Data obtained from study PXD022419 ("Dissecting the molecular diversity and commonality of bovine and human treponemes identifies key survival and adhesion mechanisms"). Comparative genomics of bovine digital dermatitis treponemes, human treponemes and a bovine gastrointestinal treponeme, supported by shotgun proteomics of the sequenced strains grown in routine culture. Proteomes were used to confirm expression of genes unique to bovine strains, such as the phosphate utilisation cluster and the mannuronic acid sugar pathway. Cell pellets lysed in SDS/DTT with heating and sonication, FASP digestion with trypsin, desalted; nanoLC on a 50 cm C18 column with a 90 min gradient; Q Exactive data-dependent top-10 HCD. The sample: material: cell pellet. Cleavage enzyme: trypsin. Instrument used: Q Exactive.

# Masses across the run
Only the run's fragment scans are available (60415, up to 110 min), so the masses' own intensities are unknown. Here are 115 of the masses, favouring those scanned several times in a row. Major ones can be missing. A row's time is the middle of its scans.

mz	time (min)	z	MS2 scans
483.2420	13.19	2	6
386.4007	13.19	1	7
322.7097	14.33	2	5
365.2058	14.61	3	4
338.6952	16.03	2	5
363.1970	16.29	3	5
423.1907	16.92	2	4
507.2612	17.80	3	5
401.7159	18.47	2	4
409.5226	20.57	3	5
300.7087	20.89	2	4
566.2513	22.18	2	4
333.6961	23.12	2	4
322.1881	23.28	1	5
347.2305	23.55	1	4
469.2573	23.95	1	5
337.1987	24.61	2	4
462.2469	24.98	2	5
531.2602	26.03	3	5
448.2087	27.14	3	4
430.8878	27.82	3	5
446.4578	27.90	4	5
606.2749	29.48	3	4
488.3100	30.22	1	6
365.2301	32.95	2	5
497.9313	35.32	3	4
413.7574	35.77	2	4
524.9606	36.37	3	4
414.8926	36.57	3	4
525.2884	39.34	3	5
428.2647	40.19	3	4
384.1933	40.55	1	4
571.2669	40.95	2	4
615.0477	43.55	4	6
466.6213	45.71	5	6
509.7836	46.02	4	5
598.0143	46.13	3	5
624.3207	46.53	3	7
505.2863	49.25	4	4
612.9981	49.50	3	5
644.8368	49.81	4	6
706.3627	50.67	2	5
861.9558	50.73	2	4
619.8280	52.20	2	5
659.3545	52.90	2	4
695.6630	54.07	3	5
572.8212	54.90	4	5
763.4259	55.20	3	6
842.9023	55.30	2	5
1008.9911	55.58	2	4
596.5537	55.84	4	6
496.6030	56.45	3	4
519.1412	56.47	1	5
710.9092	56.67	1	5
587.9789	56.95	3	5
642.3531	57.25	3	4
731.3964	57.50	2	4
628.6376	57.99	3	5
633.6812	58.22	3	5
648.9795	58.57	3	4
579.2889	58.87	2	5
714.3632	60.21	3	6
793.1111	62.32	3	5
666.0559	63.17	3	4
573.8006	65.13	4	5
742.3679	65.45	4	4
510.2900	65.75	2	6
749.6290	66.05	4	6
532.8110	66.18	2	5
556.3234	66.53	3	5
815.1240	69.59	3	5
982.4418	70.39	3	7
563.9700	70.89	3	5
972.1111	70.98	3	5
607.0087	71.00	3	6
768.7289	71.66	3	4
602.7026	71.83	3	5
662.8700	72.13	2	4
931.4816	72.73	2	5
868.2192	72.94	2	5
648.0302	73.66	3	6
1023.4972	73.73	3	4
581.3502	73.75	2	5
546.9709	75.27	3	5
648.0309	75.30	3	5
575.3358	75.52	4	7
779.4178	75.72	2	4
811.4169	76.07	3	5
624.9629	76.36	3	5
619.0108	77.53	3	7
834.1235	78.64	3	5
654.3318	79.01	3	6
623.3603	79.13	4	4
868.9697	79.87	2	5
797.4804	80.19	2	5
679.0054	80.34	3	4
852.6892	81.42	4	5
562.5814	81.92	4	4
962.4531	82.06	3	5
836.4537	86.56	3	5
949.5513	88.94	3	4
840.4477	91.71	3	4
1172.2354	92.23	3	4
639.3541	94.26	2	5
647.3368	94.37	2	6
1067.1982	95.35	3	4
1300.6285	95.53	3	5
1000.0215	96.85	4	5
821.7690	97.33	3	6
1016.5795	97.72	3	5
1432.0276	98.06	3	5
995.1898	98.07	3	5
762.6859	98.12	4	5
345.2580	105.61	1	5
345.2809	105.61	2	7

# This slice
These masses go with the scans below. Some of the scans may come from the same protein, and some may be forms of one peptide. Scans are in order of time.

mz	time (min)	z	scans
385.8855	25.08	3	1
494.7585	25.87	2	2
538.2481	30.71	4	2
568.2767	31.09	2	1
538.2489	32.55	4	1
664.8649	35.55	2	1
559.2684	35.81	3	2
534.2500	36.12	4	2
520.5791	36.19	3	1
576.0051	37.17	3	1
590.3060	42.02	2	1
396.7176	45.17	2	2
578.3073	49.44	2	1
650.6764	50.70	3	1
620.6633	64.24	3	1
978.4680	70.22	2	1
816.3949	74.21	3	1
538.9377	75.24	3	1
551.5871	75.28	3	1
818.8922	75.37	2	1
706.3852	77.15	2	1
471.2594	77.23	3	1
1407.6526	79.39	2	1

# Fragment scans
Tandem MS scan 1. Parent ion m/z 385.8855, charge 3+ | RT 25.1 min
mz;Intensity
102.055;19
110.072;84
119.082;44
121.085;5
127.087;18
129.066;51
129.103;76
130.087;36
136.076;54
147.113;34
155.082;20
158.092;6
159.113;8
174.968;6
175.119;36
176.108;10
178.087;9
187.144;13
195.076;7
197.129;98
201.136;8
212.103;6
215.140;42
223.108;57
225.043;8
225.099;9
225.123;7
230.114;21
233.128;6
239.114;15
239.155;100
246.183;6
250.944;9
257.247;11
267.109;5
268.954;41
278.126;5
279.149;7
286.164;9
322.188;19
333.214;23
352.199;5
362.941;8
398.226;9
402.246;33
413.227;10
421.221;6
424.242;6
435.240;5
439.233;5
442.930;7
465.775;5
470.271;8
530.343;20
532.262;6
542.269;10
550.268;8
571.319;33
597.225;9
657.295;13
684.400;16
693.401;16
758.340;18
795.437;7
Potential peptides: {"EITQITHSVK": "99%"}
Identified fragments:
102.055,a1
110.072,immonium H
129.103,y1-H2O
130.087,y1-NH3
147.113,y1
215.140,a2
225.123,b2-H2O
246.183,y2
286.164,y5++
333.214,y3
352.199,int. ITH
398.226,y7-NH3++
439.233,int. ITHS
470.271,y4
571.319,y5
684.400,y6
795.437,y7-NH3

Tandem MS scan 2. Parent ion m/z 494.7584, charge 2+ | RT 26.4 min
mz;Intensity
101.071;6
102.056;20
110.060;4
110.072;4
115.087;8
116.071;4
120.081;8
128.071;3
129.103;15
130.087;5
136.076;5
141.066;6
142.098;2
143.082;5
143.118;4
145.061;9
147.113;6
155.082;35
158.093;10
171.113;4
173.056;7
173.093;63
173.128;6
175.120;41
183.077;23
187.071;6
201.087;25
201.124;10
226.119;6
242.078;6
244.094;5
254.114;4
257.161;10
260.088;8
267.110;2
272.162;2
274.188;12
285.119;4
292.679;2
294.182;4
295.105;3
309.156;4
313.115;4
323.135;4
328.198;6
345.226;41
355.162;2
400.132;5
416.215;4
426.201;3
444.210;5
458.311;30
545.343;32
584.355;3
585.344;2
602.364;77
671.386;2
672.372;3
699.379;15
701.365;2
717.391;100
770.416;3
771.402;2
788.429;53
Potential peptides: no peptide assigned

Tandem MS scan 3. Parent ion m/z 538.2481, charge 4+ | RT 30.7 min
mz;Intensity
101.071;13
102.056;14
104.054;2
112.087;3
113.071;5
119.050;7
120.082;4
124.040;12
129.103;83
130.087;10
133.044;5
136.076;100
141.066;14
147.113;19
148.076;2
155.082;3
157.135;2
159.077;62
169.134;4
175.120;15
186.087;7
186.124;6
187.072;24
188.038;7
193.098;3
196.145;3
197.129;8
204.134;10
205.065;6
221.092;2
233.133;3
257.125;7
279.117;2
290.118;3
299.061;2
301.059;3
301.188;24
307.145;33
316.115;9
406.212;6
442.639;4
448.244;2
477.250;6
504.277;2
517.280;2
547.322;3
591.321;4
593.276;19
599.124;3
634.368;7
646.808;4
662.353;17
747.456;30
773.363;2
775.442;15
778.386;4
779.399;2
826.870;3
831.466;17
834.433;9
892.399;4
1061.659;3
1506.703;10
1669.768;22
Potential peptides: {"YGM(ox)IYVDRDNEGKGTMER": "90%"}
Identified fragments:
102.056,immonium E
104.054,immonium M
112.087,immonium R-NH3
136.076,immonium Y
175.120,y1
193.098,a2
221.092,b2
290.118,int. GTM
593.276,y5
646.808,y11++
778.386,y7
826.870,y14-NH3++
1506.703,y13
1669.768,y14

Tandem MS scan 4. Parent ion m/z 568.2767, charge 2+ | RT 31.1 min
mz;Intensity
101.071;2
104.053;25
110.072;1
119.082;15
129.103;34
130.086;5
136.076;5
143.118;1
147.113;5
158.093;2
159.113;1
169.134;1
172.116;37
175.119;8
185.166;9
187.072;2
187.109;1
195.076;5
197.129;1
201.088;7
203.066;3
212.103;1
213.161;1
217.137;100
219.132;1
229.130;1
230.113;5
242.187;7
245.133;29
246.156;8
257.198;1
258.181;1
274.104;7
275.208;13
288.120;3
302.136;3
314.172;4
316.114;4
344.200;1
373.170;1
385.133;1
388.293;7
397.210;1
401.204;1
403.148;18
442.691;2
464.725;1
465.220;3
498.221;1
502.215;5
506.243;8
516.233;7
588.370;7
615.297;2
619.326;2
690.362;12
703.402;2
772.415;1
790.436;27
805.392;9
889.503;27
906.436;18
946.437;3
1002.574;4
Potential peptides: {"TQTDAIMEAR": "99%"}
Identified fragments:
101.071,immonium Q
104.053,immonium M
158.093,y1-NH3
175.119,y1
212.103,b2-H2O
229.130,y2-NH3
230.113,b2
246.156,y2
506.243,y4
619.326,y5
690.362,y6
805.392,y7
906.436,y8
Probable second peptide in the scan: MLVSDAELKK, 2+, precursor 567.32. Ions: y1 147.113, b2 245.133, y2 275.208, b3 344.200, y3 388.293, y5 588.370, y6 703.402, y7 790.436, y8 889.503

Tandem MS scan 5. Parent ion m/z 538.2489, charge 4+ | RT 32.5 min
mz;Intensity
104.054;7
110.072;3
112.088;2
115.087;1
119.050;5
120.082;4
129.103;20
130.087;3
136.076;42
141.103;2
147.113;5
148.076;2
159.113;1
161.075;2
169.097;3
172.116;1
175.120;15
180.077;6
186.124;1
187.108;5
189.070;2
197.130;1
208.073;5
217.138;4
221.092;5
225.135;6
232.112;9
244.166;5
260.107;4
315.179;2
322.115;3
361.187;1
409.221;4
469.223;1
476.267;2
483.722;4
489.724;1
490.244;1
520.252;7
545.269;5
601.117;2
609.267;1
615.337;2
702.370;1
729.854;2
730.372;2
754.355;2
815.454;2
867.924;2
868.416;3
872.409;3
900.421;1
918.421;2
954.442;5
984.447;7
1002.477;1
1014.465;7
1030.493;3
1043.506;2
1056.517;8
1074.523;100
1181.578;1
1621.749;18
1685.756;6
Potential peptides: {"YGMIYVDRDNEGKGTM(ox)ER": "55%"}
Identified fragments:
104.054,immonium M
112.088,immonium R-NH3
136.076,immonium Y
175.120,y1
221.092,b2
545.269,y5-CH4SO
609.267,y5
1621.749,y14-CH4SO
1685.756,y14

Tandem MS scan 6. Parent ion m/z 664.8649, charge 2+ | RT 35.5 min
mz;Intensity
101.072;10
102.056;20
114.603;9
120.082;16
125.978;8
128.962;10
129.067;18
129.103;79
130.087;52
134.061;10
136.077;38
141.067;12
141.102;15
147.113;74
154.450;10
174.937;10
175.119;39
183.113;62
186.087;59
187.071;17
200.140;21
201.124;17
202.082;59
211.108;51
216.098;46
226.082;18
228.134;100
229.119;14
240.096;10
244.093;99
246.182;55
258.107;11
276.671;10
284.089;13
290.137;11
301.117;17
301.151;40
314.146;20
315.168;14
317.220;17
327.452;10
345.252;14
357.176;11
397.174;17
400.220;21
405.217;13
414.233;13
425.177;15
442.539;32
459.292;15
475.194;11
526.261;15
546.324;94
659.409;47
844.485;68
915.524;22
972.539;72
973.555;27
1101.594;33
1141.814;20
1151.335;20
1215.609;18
Potential peptides: {"INEGAGQISNVVK": "99%"}
Identified fragments:
101.072,immonium Q
102.056,immonium E
129.067,int. GA
129.103,y1-H2O
130.087,y1-NH3
147.113,y1
183.113,int. IS-H2O
186.087,int. GQ
187.071,int. EG
200.140,a2
201.124,int. IS
202.082,int. SN
211.108,b2-NH3
216.098,int. NE-CO
226.082,int. NE-H2O
228.134,b2
240.096,int. EGA-H2O
244.093,int. NE
246.182,y2
258.107,int. EGA
301.151,int. SNV
314.146,int. GAGQ
315.168,int. ISN
345.252,y3
357.176,b3
397.174,b4-NH3
400.220,int. SNVV
414.233,y8-NH3++
459.292,y4
546.324,y5
659.409,y6
844.485,y8
915.524,y9
972.539,y10
1101.594,y11

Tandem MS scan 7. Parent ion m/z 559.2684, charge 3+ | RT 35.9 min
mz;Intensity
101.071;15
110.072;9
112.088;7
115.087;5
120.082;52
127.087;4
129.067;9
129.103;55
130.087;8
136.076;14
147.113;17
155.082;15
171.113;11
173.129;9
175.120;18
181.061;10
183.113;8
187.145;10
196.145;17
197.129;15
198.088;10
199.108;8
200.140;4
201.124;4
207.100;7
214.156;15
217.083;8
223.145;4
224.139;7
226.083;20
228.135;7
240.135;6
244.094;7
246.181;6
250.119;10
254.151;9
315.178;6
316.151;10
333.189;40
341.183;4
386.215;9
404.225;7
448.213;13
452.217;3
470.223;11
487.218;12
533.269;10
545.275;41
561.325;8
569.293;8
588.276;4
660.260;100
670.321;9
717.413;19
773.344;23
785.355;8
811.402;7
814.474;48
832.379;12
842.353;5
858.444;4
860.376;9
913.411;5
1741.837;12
Potential peptides: {"QIINYMQDHEAASR": "99%"}
Identified fragments:
101.071,a1
110.072,immonium H
112.088,immonium R-NH3
136.076,immonium Y
175.120,y1
214.156,a2
224.139,b2-H2O
315.178,y3-H2O
333.189,y3
386.215,y4-H2O
404.225,y4
533.269,y5
670.321,y6
785.355,y7
913.411,y8
Probable second peptide in the scan: RSEGDDLSPGVSEVVK, 3+, precursor 558.62. Ions: y1 147.113, y2 246.181, y5 561.325, b6 660.260, y7 717.413, b7 773.344, b8 860.376

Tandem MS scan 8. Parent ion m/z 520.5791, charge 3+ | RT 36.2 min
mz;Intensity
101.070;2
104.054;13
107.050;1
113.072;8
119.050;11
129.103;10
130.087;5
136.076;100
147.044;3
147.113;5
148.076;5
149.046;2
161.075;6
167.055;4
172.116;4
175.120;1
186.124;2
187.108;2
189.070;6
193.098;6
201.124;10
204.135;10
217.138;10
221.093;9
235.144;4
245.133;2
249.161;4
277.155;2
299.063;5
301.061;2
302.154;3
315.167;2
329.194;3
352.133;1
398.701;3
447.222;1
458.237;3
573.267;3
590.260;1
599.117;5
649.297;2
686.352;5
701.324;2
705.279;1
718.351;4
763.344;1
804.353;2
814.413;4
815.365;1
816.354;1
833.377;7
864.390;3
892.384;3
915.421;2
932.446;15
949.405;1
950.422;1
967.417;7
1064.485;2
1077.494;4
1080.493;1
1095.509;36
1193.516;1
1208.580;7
Potential peptides: {"YGMIYVDRDNEGK": "99%"}
Identified fragments:
104.054,immonium M
129.103,y1-H2O
130.087,y1-NH3
136.076,immonium Y
147.113,y1
161.075,int. GM-CO
186.124,y2-H2O
187.108,y2-NH3
189.070,int. GM
193.098,a2
204.135,y2
217.138,int. MI-CO
221.093,b2
245.133,int. MI
249.161,int. IY-CO
277.155,int. IY
302.154,int. GMI
315.167,y3-H2O
352.133,b3
447.222,y4
701.324,y6-NH3
718.351,y6
815.365,y7-H2O
816.354,y7-NH3
833.377,y7
915.421,y8-NH3
932.446,y8
1077.494,y9-H2O
1095.509,y9

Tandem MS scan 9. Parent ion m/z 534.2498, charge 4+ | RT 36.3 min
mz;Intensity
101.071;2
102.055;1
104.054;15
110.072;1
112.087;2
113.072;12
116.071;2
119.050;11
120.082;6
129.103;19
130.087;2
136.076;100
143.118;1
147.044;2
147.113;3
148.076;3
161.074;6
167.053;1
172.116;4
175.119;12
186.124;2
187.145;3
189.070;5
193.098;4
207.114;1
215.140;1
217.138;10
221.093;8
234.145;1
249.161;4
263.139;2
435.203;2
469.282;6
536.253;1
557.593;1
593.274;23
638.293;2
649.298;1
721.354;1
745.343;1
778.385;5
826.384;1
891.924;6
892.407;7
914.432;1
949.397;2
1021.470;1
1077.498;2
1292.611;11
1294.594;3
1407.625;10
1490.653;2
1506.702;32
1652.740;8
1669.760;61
Against scan 3, this peptide measures about 15.99 Da lighter. Shared peaks include scan 3's b2, y1, y5, y7, y13 and y14.
Potential peptides: {"YGMIYVDRDNEGKGTMER": "99%"}
Identified fragments:
102.055,immonium E
104.054,immonium M
112.087,immonium R-NH3
136.076,immonium Y
161.074,int. GM-CO
175.119,y1
186.124,int. GK
189.070,int. GM
193.098,a2
221.093,b2
263.139,int. YV
435.203,y3
536.253,y4
593.274,y5
638.293,y11-NH3++
721.354,y6
745.343,y13-NH3++
778.385,y7
826.384,y14-H2O++
891.924,y15++
1021.470,y9
1292.611,y11
1407.625,y12
1506.702,y13
1652.740,y14-NH3
1669.760,y14

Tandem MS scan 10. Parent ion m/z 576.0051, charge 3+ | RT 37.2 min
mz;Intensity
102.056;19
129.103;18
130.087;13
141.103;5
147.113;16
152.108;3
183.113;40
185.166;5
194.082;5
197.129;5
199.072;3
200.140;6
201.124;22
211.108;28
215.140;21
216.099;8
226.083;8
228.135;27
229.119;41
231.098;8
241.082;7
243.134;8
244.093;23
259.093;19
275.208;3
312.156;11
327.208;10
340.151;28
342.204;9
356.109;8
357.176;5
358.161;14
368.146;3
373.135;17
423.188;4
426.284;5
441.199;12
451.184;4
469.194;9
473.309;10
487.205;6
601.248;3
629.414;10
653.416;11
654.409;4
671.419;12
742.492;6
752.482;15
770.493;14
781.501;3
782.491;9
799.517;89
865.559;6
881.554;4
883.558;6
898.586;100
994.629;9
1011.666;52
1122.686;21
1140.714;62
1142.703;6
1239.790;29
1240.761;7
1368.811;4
Potential peptides: unknown
Several fragments fit a peptide of similar m/z: LNEEVEIVGIRPTKK, 3+, precursor 575.67. Ions: y1 147.113, b2 228.135, y2 275.208, b3 357.176, y4 473.309, y5 629.414, y6 742.492, y7 799.517, y8 898.586, y9 1011.666, y10 1140.714

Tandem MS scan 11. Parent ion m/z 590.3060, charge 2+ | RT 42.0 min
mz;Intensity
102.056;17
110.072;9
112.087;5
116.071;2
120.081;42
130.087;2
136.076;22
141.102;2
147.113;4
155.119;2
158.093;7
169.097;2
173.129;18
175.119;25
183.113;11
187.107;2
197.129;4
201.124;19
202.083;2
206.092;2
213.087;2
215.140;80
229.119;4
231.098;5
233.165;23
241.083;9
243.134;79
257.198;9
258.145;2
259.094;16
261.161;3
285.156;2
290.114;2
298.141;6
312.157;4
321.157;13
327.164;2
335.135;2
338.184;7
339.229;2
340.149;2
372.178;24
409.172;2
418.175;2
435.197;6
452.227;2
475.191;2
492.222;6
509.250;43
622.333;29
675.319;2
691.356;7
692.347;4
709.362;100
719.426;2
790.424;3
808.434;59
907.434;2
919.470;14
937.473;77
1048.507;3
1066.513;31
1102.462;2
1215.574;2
Potential peptides: {"IEEVSLGNYR": "99%"}
Identified fragments:
102.056,immonium E
112.087,immonium R-NH3
136.076,immonium Y
158.093,y1-NH3
169.097,int. VS-H2O
173.129,int. SL-CO
175.119,y1
183.113,int. SL-H2O
187.107,int. VS
201.124,int. SL
215.140,a2
229.119,int. EV
231.098,int. EE-CO
241.083,int. EE-H2O
243.134,b2
258.145,int. SLG
259.094,int. EE
285.156,int. LGN
321.157,y2-NH3
335.135,int. GNY
338.184,y2
372.178,b3
435.197,y3-NH3
452.227,y3
492.222,y4-NH3
509.250,y4
622.333,y5
691.356,y6-H2O
709.362,y6
790.424,y7-H2O
808.434,y7
919.470,y8-H2O
937.473,y8
1048.507,y9-H2O
1066.513,y9

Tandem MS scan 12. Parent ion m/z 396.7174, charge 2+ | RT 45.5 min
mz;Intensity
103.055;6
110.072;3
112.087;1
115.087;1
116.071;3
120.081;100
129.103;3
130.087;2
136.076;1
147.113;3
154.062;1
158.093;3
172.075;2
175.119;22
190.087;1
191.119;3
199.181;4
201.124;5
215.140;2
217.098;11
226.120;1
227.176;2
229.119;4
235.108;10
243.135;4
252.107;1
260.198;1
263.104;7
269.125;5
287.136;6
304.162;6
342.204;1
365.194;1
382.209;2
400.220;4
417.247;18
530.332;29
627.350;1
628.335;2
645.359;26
Potential peptides: none found

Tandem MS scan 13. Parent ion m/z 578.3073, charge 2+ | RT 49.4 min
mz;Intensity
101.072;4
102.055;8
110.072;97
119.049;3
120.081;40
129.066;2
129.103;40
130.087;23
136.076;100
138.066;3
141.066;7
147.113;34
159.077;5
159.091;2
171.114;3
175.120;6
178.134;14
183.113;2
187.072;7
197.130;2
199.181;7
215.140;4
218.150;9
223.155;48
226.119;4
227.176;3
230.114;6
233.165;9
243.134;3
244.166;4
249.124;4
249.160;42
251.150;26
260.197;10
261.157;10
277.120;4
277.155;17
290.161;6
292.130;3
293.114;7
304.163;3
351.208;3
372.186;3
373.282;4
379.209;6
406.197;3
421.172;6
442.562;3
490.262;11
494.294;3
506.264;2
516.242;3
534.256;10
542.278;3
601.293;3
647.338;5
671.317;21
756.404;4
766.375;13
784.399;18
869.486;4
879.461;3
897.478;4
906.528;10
Potential peptides: {"YLLFETQNK": "95%"}
Identified fragments:
101.072,immonium Q
102.055,immonium E
120.081,immonium F
129.103,y1-H2O
130.087,y1-NH3
136.076,immonium Y
147.113,y1
249.160,a2
261.157,y2
277.155,b2
372.186,y3-NH3
490.262,y4
601.293,y5-H2O
766.375,y6
879.461,y7
Probable second peptide in the scan: HLGAYELLLK, 2+, precursor 578.84. Ions: b2 251.150, y2 260.197, y3 373.282, b4 379.209, b6 671.317, b7 784.399, y8 906.528

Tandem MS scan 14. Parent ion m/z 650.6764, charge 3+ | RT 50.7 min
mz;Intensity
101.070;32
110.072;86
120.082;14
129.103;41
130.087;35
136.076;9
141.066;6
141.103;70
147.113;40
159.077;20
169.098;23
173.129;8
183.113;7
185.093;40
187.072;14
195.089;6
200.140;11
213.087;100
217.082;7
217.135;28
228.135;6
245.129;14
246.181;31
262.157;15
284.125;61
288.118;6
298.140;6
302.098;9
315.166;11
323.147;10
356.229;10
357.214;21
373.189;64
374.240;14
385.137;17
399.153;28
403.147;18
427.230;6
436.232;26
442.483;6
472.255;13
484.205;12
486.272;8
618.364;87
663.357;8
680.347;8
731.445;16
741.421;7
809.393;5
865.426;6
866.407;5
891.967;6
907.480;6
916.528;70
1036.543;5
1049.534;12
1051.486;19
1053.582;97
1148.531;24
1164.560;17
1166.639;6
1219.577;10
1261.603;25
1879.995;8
Potential peptides: {"APDADTVNIHGQLPFQVK": "99%"}
Identified fragments:
101.070,immonium Q
110.072,immonium H
120.082,immonium F
129.103,y1-H2O
130.087,y1-NH3
141.103,a2
147.113,y1
159.077,int. DA-CO
169.098,b2
185.093,int. PD-CO
187.072,int. DA
195.089,int. HG
200.140,int. NI-CO
213.087,int. PD
217.082,int. DT
217.135,int. PF-CO
228.135,int. NI
245.129,int. PF
246.181,y2
284.125,b3
288.118,int. ADT
302.098,int. DAD
315.166,int. TVN
323.147,int. HGQ
356.229,y3-H2O
357.214,y3-NH3
373.189,int. PFQ
374.240,y3
399.153,int. PDAD
403.147,int. DADT
436.232,int. IHGQ
472.255,int. PFQV
486.272,int. QLPF
618.364,y5
731.445,y6
916.528,y8
1053.582,y9
1219.577,b12

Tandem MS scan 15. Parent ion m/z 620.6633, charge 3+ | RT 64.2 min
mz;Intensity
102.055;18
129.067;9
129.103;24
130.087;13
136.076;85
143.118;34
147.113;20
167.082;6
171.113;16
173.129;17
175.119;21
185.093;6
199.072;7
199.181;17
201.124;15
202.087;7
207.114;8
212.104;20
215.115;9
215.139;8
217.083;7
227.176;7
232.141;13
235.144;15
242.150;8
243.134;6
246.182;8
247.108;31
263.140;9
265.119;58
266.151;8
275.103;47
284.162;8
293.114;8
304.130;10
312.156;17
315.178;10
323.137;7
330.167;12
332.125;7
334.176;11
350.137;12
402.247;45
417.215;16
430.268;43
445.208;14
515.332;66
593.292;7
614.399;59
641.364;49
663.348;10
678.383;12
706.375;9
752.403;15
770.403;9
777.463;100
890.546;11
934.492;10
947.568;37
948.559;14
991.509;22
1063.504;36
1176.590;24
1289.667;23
Potential peptides: unknown
Several fragments fit a peptide of similar m/z: EYGLYVLGIGR, 2+, precursor 620.34. Ions: y1 175.119, y2 232.141, b2 293.114, b3 350.137, y4 402.247, y5 515.332, y6 614.399, y7 777.463, y8 890.546, y9 947.568

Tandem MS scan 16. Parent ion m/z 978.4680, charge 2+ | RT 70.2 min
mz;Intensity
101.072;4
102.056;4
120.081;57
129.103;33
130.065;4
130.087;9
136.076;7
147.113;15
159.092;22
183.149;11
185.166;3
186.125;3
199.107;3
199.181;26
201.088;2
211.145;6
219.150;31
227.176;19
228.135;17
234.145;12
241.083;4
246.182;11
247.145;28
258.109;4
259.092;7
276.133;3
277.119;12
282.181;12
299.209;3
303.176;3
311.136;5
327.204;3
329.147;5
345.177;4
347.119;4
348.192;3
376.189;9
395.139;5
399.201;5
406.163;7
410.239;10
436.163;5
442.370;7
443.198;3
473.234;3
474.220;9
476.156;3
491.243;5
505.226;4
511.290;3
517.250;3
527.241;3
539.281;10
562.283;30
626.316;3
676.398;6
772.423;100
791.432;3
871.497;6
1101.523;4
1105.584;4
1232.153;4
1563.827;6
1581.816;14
Potential peptides: {"VFEEWC(cam)SFVPLAQESK": "99%"}
Identified fragments:
101.072,immonium Q
102.056,immonium E
120.081,immonium F
129.103,y1-H2O
130.087,y1-NH3
147.113,y1
159.092,immonium W
183.149,int. PL-CO
211.145,int. PL
219.150,a2
234.145,y2
241.083,int. EE-H2O
247.145,b2
258.109,int. QE
259.092,int. EE
277.119,int. FE
282.181,int. PLA
311.136,int. AQE-H2O
329.147,int. AQE
345.177,y3-H2O
347.119,int. WC(cam)
348.192,a3
376.189,b3
395.139,int. C(cam)SF
406.163,int. FEE
410.239,int. PLAQ
473.234,y4-H2O
474.220,y4-NH3
491.243,y4
505.226,b4
539.281,int. PLAQE
562.283,y5
626.316,int. PLAQES
772.423,y7
871.497,y8
1105.584,y10

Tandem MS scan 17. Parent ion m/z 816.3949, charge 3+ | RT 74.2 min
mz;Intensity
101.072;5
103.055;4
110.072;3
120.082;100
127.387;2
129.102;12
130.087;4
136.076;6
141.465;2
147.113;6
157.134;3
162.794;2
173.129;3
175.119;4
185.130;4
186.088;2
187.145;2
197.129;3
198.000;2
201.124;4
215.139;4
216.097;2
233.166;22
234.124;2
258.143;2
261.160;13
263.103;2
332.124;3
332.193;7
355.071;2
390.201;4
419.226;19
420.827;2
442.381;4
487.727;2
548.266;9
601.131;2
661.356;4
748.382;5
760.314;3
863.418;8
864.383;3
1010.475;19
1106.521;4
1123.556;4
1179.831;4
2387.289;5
Potential peptides: {"FIEEDGSITNFALFDSIESGQK": "99%"}
Identified fragments:
101.072,immonium Q
120.082,immonium F
129.102,y1-H2O
130.087,y1-NH3
147.113,y1
157.134,int. AL-CO
173.129,int. SI-CO
185.130,int. AL
186.088,int. GQ
187.145,int. IT-CO
197.129,int. IT-H2O
201.124,int. SI
215.139,int. IT
216.097,int. TN
233.166,a2
258.143,y2-NH3
261.160,b2
263.103,int. FD
332.193,y3
390.201,b3
419.226,y4
548.266,y5
661.356,y6
748.382,y7
760.314,b7-H2O
863.418,y8
1010.475,y9
1106.521,b10
1123.556,y10

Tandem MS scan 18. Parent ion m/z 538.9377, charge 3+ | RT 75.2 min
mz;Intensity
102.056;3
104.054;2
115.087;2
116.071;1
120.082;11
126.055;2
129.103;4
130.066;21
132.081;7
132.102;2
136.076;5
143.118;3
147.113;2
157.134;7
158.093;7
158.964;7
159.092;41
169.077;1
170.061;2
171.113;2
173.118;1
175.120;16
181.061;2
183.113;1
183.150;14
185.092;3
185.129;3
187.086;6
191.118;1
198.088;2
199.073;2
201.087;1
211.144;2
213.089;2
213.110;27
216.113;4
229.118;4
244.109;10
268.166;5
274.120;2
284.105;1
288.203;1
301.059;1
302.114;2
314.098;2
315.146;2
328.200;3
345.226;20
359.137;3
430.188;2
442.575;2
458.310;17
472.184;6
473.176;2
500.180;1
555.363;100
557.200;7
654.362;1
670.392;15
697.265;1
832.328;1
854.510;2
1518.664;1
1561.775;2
Potential peptides: {"ESDWGWAIDPIGLR": "99%"}
Identified fragments:
102.056,a1
143.118,int. IG-CO
157.134,int. AI-CO
158.093,y1-NH3
159.092,immonium W
171.113,int. IG
173.118,y3++
175.120,y1
183.150,int. PI-CO
185.092,int. DP-CO
185.129,int. AI
199.073,b2-H2O
211.144,int. PI
213.089,int. DP
216.113,int. WG-CO
229.118,int. ID
244.109,int. WG
268.166,int. PIG
274.120,int. DW-CO
288.203,y2
302.114,int. DW
314.098,b3-H2O
315.146,int. GWA
328.200,y3-NH3
345.226,y3
359.137,int. DWG
430.188,int. WGW
458.310,y4
500.180,b4-H2O
555.363,y5
557.200,b5-H2O
670.392,y6
832.328,b7
854.510,y8

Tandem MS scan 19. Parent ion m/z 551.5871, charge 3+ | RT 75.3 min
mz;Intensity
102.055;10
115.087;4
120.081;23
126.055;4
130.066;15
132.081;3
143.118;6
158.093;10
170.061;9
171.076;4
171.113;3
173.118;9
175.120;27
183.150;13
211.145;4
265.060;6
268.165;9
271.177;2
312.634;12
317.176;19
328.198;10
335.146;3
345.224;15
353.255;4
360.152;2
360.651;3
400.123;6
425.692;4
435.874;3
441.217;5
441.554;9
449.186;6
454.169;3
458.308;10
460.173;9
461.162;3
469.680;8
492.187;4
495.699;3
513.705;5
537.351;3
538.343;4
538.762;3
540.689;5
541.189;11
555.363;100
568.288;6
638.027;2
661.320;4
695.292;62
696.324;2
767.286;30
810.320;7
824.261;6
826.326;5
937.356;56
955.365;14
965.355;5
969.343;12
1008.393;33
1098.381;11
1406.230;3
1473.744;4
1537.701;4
Potential peptides: {"ESDWGWAIDPIGLR with a calcium ion in place of two protons (+37.947 Da) (unlocalised)": "40%"}
Identified fragments:
102.055,a1
158.093,y1-NH3
173.118,y3++
175.120,y1
268.165,int. PIG
271.177,y2-NH3
328.198,y3-NH3
345.224,y3
441.217,y11+++
458.308,y4
538.343,y5-NH3
555.363,y5
568.288,y10++
661.320,y11++
1098.381,b9

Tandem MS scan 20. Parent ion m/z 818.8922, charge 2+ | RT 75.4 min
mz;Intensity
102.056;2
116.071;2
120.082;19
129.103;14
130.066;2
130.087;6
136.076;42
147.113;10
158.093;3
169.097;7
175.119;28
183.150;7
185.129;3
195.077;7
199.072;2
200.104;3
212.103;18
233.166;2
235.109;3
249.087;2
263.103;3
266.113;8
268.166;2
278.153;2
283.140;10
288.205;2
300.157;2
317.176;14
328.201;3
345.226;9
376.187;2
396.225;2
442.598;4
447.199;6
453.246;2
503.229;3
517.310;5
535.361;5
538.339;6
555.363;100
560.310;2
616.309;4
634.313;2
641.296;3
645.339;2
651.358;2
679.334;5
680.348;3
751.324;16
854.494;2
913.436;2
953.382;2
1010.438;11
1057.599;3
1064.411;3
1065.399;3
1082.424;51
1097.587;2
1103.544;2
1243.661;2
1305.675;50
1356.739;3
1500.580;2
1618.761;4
Potential peptides: {"ESDWGWAIDPIGLR with a sodium ion in place of a proton (+21.982 Da) (unlocalised)": "40%"}
Identified fragments:
102.056,a1
158.093,y1-NH3
175.119,y1
185.129,int. AI
199.072,b2-H2O
268.166,int. PIG
288.205,y2
328.201,y3-NH3
345.226,y3
538.339,y5-NH3
555.363,y5
560.310,y10++
1064.411,b9-H2O
1082.424,b9
1305.675,y11

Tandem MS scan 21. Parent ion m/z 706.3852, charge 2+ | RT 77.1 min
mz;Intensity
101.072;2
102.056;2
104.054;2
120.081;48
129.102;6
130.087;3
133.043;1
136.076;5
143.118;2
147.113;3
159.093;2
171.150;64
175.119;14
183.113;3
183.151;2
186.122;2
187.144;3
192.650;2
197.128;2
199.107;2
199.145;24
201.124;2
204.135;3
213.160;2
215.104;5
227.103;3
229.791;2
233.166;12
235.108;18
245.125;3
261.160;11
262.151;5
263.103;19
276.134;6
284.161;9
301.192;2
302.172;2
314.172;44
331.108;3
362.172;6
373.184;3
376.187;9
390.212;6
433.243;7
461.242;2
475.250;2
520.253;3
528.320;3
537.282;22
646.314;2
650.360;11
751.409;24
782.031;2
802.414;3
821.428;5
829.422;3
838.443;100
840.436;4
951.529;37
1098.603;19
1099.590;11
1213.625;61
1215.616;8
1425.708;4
Potential peptides: {"VVDFLSTLFQSR": "99%"}
Identified fragments:
101.072,immonium Q
120.081,immonium F
171.150,a2
175.119,y1
183.113,int. LS-H2O
199.145,b2
201.124,int. LS
215.104,int. VD
233.166,int. FL-CO
235.108,int. DF-CO
245.125,y2-NH3
261.160,int. FL
262.151,y2
263.103,int. DF
276.134,int. FQ
284.161,int. LST-H2O
302.172,int. LST
314.172,b3
362.172,int. VDF
373.184,y3-NH3
376.187,int. DFL
390.212,y3
433.243,a4
461.242,b4
520.253,y4-NH3
537.282,y4
650.360,y5
751.409,y6
821.428,y7-NH3
838.443,y7
951.529,y8
1098.603,y9
1213.625,y10

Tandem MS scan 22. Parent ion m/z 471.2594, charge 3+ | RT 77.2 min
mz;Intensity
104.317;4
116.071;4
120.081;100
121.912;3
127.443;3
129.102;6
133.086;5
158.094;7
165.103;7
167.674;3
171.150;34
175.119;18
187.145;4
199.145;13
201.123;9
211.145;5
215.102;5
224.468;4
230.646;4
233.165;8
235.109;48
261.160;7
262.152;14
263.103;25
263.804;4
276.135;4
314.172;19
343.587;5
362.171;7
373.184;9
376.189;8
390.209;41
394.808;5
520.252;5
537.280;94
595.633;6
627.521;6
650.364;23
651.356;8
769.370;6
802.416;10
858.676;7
The same neutral mass as scan 21, in a different charge state and at about the same time. Recurring here: that scan's b2, b3, y1, y2, y3, y4 and y5.
Potential peptides: {"VVDFLSTLFQSR": "99%"}
Identified fragments:
120.081,immonium F
158.094,y1-NH3
171.150,a2
175.119,y1
199.145,b2
201.123,int. LS
215.102,int. VD
233.165,int. FL-CO
235.109,int. DF-CO
261.160,int. FL
262.152,y2
263.103,int. DF
276.135,int. FQ
314.172,b3
362.171,int. VDF
373.184,y3-NH3
376.189,int. DFL
390.209,y3
520.252,y4-NH3
537.280,y4
650.364,y5

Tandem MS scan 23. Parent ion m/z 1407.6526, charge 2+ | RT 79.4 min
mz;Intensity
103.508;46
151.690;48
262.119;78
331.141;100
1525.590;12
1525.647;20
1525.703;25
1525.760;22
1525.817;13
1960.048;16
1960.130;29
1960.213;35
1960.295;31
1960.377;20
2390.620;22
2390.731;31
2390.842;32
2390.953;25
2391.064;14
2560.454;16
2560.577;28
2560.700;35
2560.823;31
Potential peptides: {"NFSFVEESFTTPELPDYMQLEYK": "60%"}
Identified fragments:
262.119,b2
331.141,b3-H2O
1525.703,y12

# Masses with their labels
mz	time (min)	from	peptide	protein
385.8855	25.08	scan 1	EITQITHSVK	Methyl-accepting chemotaxis protein (A0A0B7GWI5)
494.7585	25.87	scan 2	unknown	-
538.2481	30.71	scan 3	YGM(ox)IYVDRDNEGKGTMER	bglA
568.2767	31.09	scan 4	TQTDAIMEAR	Methyl-accepting chemotaxis protein (A0A0B7GWI5)
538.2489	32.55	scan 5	YGMIYVDRDNEGKGTM(ox)ER (uncertain)	bglA, if the peptide is right
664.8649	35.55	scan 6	INEGAGQISNVVK	Methyl-accepting chemotaxis protein (A0A0B7GWI5)
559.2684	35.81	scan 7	QIINYMQDHEAASR	Methyl-accepting chemotaxis protein (A0A0B7GWI5)
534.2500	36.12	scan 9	YGMIYVDRDNEGKGTMER	bglA
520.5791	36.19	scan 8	YGMIYVDRDNEGK	bglA
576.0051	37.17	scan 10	unknown	-
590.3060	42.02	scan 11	IEEVSLGNYR	Methyl-accepting chemotaxis protein (A0A0B7GWI5)
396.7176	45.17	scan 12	unknown	-
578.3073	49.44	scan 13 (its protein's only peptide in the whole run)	YLLFETQNK	Tetratricopeptide repeat protein (A0A0B7GX30) (rests on one peptide)
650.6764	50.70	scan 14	APDADTVNIHGQLPFQVK	bglA
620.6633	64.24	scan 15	unknown	-
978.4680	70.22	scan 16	VFEEWC(cam)SFVPLAQESK	Methyl-accepting chemotaxis protein (A0A0B7GWI5)
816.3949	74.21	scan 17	FIEEDGSITNFALFDSIESGQK	Uncharacterized protein (A0A0B7GVY3)
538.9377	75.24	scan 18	ESDWGWAIDPIGLR	bglA
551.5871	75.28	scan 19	ESDWGWAIDPIGLR with a calcium ion in place of two protons (+37.947 Da) (unlocalised) (only a guess)	bglA, if the peptide is right
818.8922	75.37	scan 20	ESDWGWAIDPIGLR and a sodium ion in place of a proton (+21.982 Da), position not fixed by the fragments (only a guess)	bglA, if the peptide is right
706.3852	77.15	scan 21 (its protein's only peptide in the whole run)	VVDFLSTLFQSR	Uncharacterized protein (A0A0B7GXD7) (rests on one peptide)
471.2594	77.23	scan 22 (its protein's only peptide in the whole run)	VVDFLSTLFQSR	Uncharacterized protein (A0A0B7GXD7) (rests on one peptide)
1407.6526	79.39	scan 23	NFSFVEESFTTPELPDYMQLEYK (uncertain)	Uncharacterized protein (A0A0B7GVY3), if the peptide is right

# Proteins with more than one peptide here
- Scans 1, 4, 6, 7, 11 and 16: 6 peptides of Methyl-accepting chemotaxis protein (FUT82_16140, A0A0B7GWI5, Treponema phagedenis). These scans cover residues 77-90, 152-167, 242-251, 325-334, 535-544 and 578-590 of its 615 residues.
- Scans 3, 8, 9, 14 and 18: 4 peptides of 6-phospho-beta-glucosidase (bglA, A0A0B7GVP2, Treponema phagedenis). These scans cover residues 321-338, 344-357 and 440-457 of its 477 residues. Scans 5, 19 and 20 may belong here too.